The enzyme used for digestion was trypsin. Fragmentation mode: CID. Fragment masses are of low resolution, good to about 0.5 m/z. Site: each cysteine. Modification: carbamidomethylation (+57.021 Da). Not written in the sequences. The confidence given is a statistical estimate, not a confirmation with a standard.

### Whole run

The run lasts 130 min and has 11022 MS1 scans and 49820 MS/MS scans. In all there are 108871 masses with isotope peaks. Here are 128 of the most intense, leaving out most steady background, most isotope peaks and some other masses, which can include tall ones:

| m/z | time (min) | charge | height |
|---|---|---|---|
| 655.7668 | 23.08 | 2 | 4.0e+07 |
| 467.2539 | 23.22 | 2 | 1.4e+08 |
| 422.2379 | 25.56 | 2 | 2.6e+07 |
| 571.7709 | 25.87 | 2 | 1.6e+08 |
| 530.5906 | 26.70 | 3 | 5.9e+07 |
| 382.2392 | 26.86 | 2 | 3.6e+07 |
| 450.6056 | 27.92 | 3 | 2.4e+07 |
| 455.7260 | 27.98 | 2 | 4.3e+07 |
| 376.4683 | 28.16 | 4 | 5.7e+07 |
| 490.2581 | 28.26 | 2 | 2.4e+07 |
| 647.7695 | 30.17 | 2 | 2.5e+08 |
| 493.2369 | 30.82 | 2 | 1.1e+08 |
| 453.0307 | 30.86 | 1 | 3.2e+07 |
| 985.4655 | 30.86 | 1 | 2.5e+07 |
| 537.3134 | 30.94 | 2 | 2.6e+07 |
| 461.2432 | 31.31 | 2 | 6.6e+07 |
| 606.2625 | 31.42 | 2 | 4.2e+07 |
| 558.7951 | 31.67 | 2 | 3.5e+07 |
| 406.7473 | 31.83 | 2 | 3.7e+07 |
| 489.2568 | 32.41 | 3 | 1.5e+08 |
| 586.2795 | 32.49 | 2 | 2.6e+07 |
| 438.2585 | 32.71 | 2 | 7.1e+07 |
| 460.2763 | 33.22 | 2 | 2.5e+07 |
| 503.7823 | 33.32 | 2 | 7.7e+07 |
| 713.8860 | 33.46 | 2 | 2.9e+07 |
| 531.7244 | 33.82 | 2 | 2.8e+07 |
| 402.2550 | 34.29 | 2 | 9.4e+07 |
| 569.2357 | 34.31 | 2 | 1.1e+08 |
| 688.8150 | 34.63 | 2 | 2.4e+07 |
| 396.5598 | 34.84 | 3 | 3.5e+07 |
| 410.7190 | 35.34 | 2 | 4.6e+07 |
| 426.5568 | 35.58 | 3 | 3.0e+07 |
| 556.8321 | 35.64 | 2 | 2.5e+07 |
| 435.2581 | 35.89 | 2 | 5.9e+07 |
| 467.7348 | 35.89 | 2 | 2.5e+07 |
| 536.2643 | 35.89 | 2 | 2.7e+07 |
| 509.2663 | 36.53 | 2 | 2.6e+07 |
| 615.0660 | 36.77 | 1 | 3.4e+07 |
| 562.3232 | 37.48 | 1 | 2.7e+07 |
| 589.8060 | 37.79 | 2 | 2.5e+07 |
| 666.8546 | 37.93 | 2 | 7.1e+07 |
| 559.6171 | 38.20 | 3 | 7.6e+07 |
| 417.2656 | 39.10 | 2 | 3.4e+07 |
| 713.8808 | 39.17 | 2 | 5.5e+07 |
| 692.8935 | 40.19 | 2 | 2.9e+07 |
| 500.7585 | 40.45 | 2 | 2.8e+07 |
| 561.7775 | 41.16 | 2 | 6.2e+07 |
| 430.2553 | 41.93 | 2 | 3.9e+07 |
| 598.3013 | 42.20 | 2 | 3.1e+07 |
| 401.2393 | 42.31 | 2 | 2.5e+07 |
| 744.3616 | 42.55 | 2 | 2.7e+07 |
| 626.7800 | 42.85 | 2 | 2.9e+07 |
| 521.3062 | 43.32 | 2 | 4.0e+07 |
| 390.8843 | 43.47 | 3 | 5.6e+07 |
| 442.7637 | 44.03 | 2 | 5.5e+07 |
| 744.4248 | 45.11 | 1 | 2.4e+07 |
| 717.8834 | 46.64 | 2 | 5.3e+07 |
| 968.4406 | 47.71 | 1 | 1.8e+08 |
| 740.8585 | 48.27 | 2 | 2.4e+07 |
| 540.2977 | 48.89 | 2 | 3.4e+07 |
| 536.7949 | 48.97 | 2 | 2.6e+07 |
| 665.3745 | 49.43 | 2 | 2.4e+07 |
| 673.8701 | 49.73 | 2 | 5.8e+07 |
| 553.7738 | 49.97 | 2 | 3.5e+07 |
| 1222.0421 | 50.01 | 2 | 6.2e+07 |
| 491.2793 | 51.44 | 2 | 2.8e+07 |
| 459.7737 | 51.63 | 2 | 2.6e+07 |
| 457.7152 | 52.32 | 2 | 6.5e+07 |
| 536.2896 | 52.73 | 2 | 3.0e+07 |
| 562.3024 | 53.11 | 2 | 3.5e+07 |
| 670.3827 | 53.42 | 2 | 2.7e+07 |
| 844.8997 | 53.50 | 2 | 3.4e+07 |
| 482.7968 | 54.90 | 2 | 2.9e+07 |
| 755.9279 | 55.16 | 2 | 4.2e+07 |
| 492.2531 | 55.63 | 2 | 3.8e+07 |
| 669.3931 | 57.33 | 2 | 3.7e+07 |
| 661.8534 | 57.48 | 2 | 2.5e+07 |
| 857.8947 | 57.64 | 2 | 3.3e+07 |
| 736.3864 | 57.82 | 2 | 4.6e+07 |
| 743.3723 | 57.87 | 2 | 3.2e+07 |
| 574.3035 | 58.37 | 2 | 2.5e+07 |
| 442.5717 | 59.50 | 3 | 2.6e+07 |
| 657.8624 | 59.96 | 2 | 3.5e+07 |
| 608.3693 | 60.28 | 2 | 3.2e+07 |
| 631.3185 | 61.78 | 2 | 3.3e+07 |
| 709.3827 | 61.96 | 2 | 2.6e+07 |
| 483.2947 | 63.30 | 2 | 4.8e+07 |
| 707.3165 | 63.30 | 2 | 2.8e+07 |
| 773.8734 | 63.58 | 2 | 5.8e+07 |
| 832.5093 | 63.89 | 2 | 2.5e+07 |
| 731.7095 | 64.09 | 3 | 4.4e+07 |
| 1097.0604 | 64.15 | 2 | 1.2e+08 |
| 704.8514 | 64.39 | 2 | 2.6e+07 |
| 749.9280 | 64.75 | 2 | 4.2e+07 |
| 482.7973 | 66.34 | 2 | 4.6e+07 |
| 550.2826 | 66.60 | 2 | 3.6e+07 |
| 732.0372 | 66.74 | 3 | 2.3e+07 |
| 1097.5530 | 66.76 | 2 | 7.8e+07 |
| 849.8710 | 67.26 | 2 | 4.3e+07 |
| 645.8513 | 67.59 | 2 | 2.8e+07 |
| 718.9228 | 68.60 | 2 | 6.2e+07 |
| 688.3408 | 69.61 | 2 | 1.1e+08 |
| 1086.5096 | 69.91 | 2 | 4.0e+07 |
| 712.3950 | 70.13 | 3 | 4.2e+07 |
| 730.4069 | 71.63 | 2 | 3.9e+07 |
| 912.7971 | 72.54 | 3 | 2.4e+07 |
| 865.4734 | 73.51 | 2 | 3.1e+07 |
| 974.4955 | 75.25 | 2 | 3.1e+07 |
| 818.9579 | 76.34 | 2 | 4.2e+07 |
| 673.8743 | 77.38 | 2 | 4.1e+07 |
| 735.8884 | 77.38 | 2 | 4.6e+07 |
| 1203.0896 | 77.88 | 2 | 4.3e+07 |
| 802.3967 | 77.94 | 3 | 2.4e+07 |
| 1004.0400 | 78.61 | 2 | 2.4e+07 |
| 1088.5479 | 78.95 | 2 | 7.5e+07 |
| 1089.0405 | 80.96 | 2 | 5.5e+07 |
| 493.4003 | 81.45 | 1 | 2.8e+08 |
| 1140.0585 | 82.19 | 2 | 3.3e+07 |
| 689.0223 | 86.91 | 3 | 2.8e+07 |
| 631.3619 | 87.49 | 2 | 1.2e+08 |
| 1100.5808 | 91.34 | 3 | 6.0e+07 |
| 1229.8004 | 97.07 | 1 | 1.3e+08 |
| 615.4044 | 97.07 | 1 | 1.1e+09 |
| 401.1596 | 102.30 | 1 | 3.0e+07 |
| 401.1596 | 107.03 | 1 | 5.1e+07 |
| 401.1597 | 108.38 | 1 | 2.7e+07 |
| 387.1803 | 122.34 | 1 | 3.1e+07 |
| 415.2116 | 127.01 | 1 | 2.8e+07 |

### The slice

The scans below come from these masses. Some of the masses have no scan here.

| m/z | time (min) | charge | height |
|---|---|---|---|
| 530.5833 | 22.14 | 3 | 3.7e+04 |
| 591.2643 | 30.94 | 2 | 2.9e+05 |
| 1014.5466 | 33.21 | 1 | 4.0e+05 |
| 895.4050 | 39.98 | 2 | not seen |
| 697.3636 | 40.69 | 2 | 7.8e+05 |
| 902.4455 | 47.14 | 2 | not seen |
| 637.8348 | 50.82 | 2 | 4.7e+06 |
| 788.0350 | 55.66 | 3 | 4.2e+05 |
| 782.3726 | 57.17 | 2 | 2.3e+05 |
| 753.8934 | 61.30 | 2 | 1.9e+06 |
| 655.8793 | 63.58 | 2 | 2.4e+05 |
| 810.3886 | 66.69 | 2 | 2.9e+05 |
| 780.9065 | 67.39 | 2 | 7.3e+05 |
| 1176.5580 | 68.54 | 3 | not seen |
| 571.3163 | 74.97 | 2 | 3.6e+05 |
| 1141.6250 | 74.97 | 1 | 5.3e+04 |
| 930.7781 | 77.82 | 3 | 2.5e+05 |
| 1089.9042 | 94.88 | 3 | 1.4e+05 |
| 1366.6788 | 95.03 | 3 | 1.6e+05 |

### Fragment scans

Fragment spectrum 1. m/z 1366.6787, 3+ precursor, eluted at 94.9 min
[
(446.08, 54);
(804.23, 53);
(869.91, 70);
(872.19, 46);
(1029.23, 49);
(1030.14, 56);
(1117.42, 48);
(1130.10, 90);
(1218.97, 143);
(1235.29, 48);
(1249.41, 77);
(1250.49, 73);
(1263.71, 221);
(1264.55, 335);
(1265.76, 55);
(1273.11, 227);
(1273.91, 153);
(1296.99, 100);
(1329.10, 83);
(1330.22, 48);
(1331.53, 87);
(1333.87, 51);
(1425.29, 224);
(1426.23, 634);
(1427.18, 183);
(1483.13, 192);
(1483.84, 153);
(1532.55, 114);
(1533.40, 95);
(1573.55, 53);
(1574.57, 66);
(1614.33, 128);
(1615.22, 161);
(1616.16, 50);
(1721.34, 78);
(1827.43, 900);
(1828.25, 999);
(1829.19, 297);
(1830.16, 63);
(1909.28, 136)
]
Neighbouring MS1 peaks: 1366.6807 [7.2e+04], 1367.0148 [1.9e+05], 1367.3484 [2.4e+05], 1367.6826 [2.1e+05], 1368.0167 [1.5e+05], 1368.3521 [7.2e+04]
Peaks accounted for: y16 2+ = 869.91 | y19 2+ = 1029.23 | y23 2+ = 1235.29 | y24 2+ = 1263.71 | y27 2+ = 1425.29 | y28 2+ = 1483.13 | y29 2+ = 1532.55 | y32 2+ = 1721.34 | y35 3+ = 1273.11 | y37 3+ = 1329.10 | b4 = 446.08 | b8 = 872.19 | b11 = 1249.41 | b10-NH3 = 1117.42 | b11 M+1 = 1250.49
Candidate sequences: {"NPAYPDTLYVDPLIGPDTVSTMPDQALLAFIDHGTPSR": 0.90}

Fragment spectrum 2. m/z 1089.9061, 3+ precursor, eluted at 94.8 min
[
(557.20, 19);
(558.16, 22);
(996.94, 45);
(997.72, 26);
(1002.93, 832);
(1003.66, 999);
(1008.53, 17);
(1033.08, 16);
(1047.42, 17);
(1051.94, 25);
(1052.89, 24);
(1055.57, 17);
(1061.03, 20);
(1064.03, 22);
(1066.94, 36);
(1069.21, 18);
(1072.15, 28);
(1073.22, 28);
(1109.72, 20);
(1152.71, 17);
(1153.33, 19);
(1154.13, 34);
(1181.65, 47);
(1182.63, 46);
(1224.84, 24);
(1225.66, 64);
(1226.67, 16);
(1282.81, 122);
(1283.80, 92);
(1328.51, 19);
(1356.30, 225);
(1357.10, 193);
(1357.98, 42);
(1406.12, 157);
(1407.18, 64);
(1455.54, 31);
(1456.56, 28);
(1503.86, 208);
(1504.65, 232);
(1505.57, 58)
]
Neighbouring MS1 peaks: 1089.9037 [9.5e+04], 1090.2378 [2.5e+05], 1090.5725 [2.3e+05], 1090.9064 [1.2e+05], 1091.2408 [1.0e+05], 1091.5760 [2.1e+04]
Peaks accounted for: y23 2+ = 1282.81 | y24 2+ = 1356.30 | y25 2+ = 1406.12 | y26 2+ = 1455.54 | y27 2+ = 1503.86 | y27 3+ = 1002.93 | y28 3+ = 1051.94
Candidate sequences: {"NFPVVFDSGSSYTYLASRPYQTLISLITK": 0.90}

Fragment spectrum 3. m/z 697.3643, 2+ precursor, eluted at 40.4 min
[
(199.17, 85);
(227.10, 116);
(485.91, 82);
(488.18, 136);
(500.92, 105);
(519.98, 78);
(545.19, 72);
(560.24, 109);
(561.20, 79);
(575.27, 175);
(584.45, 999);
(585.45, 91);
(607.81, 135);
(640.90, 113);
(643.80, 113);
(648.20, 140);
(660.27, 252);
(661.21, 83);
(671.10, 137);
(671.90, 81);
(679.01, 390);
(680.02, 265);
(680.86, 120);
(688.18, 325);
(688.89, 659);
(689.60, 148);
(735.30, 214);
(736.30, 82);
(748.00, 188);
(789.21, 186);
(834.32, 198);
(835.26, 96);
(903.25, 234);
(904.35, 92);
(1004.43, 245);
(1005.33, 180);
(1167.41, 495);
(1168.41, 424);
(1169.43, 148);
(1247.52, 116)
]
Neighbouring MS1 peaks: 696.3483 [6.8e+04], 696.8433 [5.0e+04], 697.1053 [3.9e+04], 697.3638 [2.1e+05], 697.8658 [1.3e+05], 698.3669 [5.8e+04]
Peaks accounted for: y4 = 488.18 | y5 = 545.19 | y6 = 660.27 | y7 = 789.21 | y8 = 903.25 | y9 = 1004.43 | y10 = 1167.41 | y10 2+ = 584.45 | y11 2+ = 640.90 | b2 = 227.10 | b11 = 1247.52 | y10-H2O 2+ = 575.27 | a2 = 199.17 | prec-H2O 2+ = 688.18 | y6 M+1 = 661.21 | y8 M+1 = 904.35 | y9 M+1 = 1005.33 | y10 M+1 = 1168.41
Candidate sequences: {"LIYTNEN(+0.98)GEIVK": 0.95}

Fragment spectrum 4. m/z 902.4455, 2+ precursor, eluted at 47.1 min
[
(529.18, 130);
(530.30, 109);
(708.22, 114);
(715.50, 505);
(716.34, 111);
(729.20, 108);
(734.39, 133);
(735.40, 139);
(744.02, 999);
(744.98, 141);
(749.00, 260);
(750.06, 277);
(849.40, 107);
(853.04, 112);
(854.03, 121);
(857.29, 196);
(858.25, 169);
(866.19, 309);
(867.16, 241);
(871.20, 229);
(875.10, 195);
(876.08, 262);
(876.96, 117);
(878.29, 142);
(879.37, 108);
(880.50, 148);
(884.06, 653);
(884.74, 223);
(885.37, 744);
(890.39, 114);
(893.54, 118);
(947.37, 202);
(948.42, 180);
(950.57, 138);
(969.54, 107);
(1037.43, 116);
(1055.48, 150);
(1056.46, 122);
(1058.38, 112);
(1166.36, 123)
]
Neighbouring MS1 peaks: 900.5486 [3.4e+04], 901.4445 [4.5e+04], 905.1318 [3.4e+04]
Peaks accounted for: y7 = 734.39 | y9 = 890.39 | y10 = 947.37 | y15 2+ = 715.50 | y16 2+ = 744.02 | b5 = 529.18 | b7 = 729.20 | b8 = 857.29 | prec-H2O 2+ = 893.54
Candidate sequences: {"MWGPGAEQGGVLQTSTGK": 0.65}

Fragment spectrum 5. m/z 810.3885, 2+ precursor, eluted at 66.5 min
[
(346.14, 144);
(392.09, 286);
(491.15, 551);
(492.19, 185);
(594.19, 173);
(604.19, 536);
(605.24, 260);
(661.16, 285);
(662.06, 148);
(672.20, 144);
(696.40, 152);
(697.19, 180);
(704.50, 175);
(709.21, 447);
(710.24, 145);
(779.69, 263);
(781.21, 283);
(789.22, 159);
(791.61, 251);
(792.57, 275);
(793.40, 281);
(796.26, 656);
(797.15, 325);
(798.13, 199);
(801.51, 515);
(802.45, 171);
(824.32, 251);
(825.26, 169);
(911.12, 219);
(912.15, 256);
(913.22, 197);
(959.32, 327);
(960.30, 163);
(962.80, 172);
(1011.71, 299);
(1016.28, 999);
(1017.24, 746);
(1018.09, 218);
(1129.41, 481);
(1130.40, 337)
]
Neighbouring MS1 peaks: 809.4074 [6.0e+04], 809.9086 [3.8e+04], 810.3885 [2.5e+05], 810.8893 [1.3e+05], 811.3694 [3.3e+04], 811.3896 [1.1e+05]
Peaks accounted for: y3 = 346.14 | y5 = 594.19 | y6 = 709.21 | y7 = 796.26 | y8 = 959.32 | y9 = 1016.28 | y10 = 1129.41 | y12 2+ = 696.40 | b3 = 392.09 | b4 = 491.15 | b5 = 604.19 | b6 = 661.16 | b7 = 824.32 | prec-H2O 2+ = 801.51 | b4 M+1 = 492.19 | b5 M+1 = 605.24 | b6 M+1 = 662.06 | y6 M+1 = 710.24 | y7 M+1 = 797.15 | b7 M+1 = 825.26 | y8 M+1 = 960.30 | y9 M+1 = 1017.24 | y10 M+1 = 1130.40
Candidate sequences: {"DLYVLGYSDTFNGR": 0.99}

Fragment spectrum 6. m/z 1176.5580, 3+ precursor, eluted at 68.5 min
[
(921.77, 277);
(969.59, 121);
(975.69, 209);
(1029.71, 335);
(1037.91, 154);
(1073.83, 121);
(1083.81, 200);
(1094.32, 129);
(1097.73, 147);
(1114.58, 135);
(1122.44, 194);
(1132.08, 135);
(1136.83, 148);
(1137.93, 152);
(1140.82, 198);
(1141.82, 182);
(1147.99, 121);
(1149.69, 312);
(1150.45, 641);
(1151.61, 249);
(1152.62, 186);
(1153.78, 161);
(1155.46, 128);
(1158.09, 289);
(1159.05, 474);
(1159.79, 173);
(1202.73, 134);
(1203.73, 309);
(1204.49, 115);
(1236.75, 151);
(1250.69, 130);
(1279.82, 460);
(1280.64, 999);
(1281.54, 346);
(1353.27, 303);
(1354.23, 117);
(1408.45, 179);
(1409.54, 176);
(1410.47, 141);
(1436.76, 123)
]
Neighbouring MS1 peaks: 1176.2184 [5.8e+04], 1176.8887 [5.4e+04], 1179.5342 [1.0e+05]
Peaks accounted for: y21 2+ = 1122.44 | b22 2+ = 1097.73 | b12-H2O = 1150.45 | b12-H2O M+1 = 1151.61
Candidate sequences: {"SSSTSVITCSSADEKTVVIGLAADSGCGKSTFM(+15.99)R picked at isotope +2": 0.50}

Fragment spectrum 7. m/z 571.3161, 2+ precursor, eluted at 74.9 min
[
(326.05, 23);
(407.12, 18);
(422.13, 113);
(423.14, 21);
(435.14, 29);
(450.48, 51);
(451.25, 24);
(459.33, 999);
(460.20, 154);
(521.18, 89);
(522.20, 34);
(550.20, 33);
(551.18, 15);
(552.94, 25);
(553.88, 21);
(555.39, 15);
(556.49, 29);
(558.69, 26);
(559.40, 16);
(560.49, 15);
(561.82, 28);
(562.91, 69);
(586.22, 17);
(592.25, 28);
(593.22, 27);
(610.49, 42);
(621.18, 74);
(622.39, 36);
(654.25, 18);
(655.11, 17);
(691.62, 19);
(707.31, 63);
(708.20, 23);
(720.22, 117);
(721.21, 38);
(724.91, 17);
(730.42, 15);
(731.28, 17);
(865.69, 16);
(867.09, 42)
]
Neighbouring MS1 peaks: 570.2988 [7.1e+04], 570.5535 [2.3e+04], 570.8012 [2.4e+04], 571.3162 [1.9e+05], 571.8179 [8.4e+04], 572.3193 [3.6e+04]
Peaks accounted for: y3 = 422.13 | y4 = 521.18 | y5 = 592.25 | y6 = 707.31 | y8 2+ = 459.33 | b4 = 435.14 | b5 = 550.20 | b6 = 621.18 | b7 = 720.22 | y3 M+1 = 423.14 | b5 M+1 = 551.18 | y6 M+1 = 708.20 | b7 M+1 = 721.21
Candidate sequences: {"(-17.03)-QIPIDAVFQK": 0.99}

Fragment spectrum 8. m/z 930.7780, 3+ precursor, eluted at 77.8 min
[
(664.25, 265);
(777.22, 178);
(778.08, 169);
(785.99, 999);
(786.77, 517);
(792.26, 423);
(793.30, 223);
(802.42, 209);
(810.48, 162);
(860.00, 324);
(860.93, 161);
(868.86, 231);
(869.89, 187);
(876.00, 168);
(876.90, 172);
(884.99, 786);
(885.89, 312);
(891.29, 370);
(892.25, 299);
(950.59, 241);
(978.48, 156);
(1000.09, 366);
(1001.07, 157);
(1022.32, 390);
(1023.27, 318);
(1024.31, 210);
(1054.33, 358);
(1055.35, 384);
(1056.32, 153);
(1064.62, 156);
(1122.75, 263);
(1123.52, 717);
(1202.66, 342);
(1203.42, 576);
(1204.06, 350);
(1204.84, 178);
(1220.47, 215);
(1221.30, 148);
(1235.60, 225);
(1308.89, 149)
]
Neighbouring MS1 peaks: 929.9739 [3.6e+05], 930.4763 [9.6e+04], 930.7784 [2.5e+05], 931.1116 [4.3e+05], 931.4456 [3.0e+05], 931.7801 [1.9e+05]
Peaks accounted for: y5 = 664.25 | y6 = 792.26 | y8 = 1054.33 | y13 2+ = 785.99 | y15 2+ = 884.99 | b8 = 1022.32 | b10 = 1220.47 | b15 2+ = 868.86 | b17 2+ = 1000.09 | b22 2+ = 1308.89 | b10-NH3 = 1203.42 | b7 or y7 = 891.29 | y16 2+ or b16 2+ = 950.59 | y6 M+1 = 793.30 | b8 M+1 = 1023.27 | b10 M+1 = 1221.30
Candidate sequences: {"FSQMFHLMPTPQGSFYVQNDIFR": 0.90}

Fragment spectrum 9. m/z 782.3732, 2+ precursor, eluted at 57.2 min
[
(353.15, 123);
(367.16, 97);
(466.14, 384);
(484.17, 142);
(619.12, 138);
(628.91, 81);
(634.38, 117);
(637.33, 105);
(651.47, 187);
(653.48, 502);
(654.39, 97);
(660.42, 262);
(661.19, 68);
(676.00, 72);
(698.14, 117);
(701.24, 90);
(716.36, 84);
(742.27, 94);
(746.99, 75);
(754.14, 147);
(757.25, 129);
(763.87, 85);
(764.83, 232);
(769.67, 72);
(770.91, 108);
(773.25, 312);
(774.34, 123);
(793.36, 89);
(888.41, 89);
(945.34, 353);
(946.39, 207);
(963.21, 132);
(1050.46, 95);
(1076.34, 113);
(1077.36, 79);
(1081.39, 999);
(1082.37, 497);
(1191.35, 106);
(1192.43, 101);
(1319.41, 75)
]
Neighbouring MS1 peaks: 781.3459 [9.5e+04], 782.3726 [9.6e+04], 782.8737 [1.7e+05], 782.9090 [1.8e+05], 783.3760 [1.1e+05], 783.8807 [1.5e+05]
Peaks accounted for: y6 = 716.36 | y8 = 888.41 | y9 = 945.34 | y10 = 1076.34 | y11 = 1191.35 | y12 = 1319.41 | y12 2+ = 660.42 | b5 = 619.12 | b6 = 676.00 | y9 M+1 = 946.39 | y10 M+1 = 1077.36 | y11 M+1 = 1192.43
Candidate sequences: {"MLQDMGDGEDLLVK": 0.99}

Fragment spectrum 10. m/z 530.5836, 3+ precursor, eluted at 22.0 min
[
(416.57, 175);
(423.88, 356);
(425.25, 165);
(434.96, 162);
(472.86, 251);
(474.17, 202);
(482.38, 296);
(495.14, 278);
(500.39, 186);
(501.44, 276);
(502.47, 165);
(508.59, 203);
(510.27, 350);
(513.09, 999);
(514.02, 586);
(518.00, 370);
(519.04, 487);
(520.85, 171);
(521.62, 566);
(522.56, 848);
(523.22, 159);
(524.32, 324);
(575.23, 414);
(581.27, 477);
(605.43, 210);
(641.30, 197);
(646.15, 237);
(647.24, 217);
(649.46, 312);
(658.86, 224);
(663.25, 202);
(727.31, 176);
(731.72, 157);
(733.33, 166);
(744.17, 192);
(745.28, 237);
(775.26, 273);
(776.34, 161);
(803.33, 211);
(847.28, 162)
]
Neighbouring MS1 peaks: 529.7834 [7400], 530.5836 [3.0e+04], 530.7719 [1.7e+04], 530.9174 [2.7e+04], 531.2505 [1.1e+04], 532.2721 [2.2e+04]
Peaks accounted for: y4 = 518.00 | y5 = 575.23 | y6 = 646.15 | y7 = 775.26 | y8 2+ = 423.88 | b5 = 510.27 | b6 = 581.27 | b7 = 744.17 | b9 2+ = 472.86 | b12 2+ = 605.43 | y7 M+1 = 776.34
Candidate sequences: {"HEAATAYAEAGHAYK": 0.99}

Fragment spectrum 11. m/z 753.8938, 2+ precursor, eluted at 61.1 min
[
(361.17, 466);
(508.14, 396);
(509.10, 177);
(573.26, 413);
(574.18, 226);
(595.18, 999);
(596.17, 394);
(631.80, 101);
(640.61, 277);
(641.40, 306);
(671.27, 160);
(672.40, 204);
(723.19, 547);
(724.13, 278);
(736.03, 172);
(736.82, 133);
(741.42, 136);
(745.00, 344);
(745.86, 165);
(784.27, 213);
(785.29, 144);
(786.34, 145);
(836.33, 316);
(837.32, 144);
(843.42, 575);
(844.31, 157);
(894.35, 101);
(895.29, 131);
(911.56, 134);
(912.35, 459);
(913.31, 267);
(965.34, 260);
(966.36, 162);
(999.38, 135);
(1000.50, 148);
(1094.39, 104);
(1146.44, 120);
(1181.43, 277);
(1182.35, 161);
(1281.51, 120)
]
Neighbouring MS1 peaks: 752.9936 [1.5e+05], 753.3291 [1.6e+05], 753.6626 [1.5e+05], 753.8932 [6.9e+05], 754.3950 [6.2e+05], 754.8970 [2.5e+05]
Peaks accounted for: y3 = 361.17 | y4 = 508.14 | y5 = 595.18 | y6 = 723.19 | y7 = 836.33 | y8 = 965.34 | y9 = 1094.39 | y10 = 1181.43 | y11 2+ = 640.61 | b6 = 671.27 | b7 = 784.27 | b8 = 912.35 | b9 = 999.38 | b10 = 1146.44 | y11-H2O 2+ = 631.80 | b8-H2O = 894.35 | b8-NH3 = 895.29 | prec-H2O 2+ = 745.00 | y4 M+1 = 509.10 | y5 M+1 = 596.17 | y6 M+1 = 724.13 | y7 M+1 = 837.32 | b8 M+1 = 913.31 | y8 M+1 = 966.36 | y10 M+1 = 1182.35
Candidate sequences: {"LLVSEELQSFGER": 0.99}

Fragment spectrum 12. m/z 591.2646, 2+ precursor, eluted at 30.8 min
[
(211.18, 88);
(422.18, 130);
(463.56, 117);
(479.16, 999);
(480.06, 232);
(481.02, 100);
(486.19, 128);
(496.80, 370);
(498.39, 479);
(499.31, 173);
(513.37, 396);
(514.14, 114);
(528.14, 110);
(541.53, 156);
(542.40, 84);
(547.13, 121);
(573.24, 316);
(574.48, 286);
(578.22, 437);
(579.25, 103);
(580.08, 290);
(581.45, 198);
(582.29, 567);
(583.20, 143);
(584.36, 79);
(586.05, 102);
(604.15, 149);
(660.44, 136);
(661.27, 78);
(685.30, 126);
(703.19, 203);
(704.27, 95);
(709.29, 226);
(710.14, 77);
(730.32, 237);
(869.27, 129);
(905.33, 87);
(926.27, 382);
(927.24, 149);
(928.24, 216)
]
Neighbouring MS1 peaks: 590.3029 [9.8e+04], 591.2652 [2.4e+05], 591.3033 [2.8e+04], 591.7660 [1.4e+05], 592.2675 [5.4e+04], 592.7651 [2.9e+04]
Peaks accounted for: y3 = 422.18 | y4 = 479.16 | y5 = 578.22 | y6 = 709.29 | y7 = 869.27 | y8 = 926.27 | y8 2+ = 463.56 | y9 2+ = 513.37 | b6 = 604.15 | b7 = 703.19 | b7-H2O = 685.30 | prec-H2O 2+ = 582.29 | y4 M+1 = 480.06 | y5 M+1 = 579.25 | b7 M+1 = 704.27 | y6 M+1 = 710.14 | y8 M+1 = 927.24
Candidate sequences: {"VGVGCMVGSCR": 0.99}

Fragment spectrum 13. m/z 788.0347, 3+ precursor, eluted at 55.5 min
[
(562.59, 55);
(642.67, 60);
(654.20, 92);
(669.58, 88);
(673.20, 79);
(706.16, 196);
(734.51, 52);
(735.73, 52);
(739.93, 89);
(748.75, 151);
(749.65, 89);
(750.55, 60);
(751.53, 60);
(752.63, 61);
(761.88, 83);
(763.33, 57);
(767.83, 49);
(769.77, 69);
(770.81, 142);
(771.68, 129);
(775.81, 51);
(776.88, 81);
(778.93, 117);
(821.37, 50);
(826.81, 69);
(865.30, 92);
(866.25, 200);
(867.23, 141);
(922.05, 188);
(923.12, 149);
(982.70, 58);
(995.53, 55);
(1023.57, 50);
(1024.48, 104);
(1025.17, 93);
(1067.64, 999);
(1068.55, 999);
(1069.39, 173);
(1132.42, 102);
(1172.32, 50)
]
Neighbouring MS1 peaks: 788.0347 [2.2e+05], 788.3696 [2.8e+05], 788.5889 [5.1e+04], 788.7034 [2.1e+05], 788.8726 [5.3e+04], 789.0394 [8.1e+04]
Peaks accounted for: y5 = 654.20 | y7 = 866.25 | y14 2+ = 865.30 | y15 2+ = 922.05 | y16 2+ = 995.53 | y18 2+ = 1067.64 | y19 2+ = 1132.42 | b9 = 1024.48 | b13 2+ = 748.75 | b13-H2O 2+ = 739.93 | y7 M+1 = 867.23
Candidate sequences: {"VESGFLDLYTDKQPDCPYSK": 0.99}

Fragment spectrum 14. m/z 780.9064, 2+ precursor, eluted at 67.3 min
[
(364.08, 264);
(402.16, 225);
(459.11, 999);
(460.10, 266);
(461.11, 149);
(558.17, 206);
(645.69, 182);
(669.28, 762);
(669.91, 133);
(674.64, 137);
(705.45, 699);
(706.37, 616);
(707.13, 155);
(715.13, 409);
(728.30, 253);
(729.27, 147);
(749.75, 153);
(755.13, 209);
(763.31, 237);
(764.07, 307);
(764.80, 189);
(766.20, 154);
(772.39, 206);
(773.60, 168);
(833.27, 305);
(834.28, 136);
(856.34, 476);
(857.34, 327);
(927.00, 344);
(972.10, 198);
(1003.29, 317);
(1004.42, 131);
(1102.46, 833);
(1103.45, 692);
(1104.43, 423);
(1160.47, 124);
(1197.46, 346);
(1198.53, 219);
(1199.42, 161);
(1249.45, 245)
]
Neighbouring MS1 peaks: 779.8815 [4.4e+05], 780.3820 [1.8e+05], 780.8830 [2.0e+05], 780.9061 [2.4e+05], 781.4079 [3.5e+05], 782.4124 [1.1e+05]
Peaks accounted for: y4 = 402.16 | y5 = 459.11 | y6 = 558.17 | y7 = 705.45 | y8 = 833.27 | y12 = 1197.46 | b3 = 364.08 | b4 = 461.11 | b7 = 728.30 | b8 = 856.34 | b9 = 1003.29 | b10 = 1102.46 | y5 M+1 = 460.10 | b7 M+1 = 729.27 | y8 M+1 = 834.28 | b8 M+1 = 857.34 | b9 M+1 = 1004.42 | b10 M+1 = 1103.45 | y12 M+1 = 1198.53
Candidate sequences: {"YISPGPIQFVGPTAN": 0.99}

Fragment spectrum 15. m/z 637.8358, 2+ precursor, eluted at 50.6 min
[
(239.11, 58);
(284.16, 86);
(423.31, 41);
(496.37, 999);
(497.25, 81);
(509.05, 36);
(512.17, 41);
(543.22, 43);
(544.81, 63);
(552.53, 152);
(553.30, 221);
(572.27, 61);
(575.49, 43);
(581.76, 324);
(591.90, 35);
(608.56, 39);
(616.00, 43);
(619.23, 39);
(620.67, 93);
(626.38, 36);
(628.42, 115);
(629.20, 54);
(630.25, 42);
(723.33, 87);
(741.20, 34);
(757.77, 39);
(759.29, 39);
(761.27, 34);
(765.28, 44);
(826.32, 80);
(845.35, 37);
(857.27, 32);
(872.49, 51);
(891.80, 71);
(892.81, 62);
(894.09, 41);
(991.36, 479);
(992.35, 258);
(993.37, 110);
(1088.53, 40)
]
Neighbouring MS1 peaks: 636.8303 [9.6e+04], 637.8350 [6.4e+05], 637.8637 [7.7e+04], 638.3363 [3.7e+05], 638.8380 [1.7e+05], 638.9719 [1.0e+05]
Peaks accounted for: y6 = 765.28 | y8 = 991.36 | y8 2+ = 496.37 | y9 2+ = 552.53 | y10 2+ = 581.76 | b3 = 284.16 | b7 = 723.33 | y10-H2O 2+ = 572.27 | prec-H2O 2+ = 628.42 | y8 M+1 = 992.35
Candidate sequences: {"IGLPENVEFEK": 0.99}

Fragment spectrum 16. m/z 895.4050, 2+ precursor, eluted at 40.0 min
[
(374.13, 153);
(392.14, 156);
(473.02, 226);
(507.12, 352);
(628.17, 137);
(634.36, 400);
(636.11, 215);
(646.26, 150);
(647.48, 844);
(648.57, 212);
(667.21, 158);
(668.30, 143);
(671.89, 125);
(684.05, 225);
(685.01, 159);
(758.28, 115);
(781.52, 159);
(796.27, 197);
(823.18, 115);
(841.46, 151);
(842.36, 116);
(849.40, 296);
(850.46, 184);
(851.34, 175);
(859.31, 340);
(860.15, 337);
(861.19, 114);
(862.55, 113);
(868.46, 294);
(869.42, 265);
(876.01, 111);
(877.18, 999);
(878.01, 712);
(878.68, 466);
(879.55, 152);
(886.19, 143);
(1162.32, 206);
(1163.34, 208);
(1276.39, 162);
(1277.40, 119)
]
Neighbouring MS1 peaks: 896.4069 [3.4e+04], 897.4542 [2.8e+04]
Peaks accounted for: no assignments
Candidate sequences: no reliable match

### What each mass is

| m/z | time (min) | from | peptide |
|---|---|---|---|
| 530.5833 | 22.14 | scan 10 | HEAATAYAEAGHAYK |
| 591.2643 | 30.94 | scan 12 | VGVGCMVGSCR |
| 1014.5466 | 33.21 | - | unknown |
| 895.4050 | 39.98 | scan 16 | unknown |
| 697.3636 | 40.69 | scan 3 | LIYTNEN(+0.98)GEIVK |
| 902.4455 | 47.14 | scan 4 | MWGPGAEQGGVLQTSTGK (uncertain) |
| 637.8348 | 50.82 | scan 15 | IGLPENVEFEK |
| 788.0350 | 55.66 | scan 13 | VESGFLDLYTDKQPDCPYSK |
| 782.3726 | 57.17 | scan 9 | MLQDMGDGEDLLVK |
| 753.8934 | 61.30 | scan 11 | LLVSEELQSFGER |
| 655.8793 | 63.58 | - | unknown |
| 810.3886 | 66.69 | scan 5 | DLYVLGYSDTFNGR |
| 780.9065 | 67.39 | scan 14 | YISPGPIQFVGPTAN |
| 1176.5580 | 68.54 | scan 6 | SSSTSVITCSSADEKTVVIGLAADSGCGKSTFM(+15.99)R picked at isotope +2 (only a guess) |
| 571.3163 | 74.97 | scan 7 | (-17.03)-QIPIDAVFQK |
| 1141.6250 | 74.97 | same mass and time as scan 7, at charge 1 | (-17.03)-QIPIDAVFQK |
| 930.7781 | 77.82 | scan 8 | FSQMFHLMPTPQGSFYVQNDIFR |
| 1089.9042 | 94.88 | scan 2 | NFPVVFDSGSSYTYLASRPYQTLISLITK |
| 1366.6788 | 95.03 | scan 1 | NPAYPDTLYVDPLIGPDTVSTMPDQALLAFIDHGTPSR |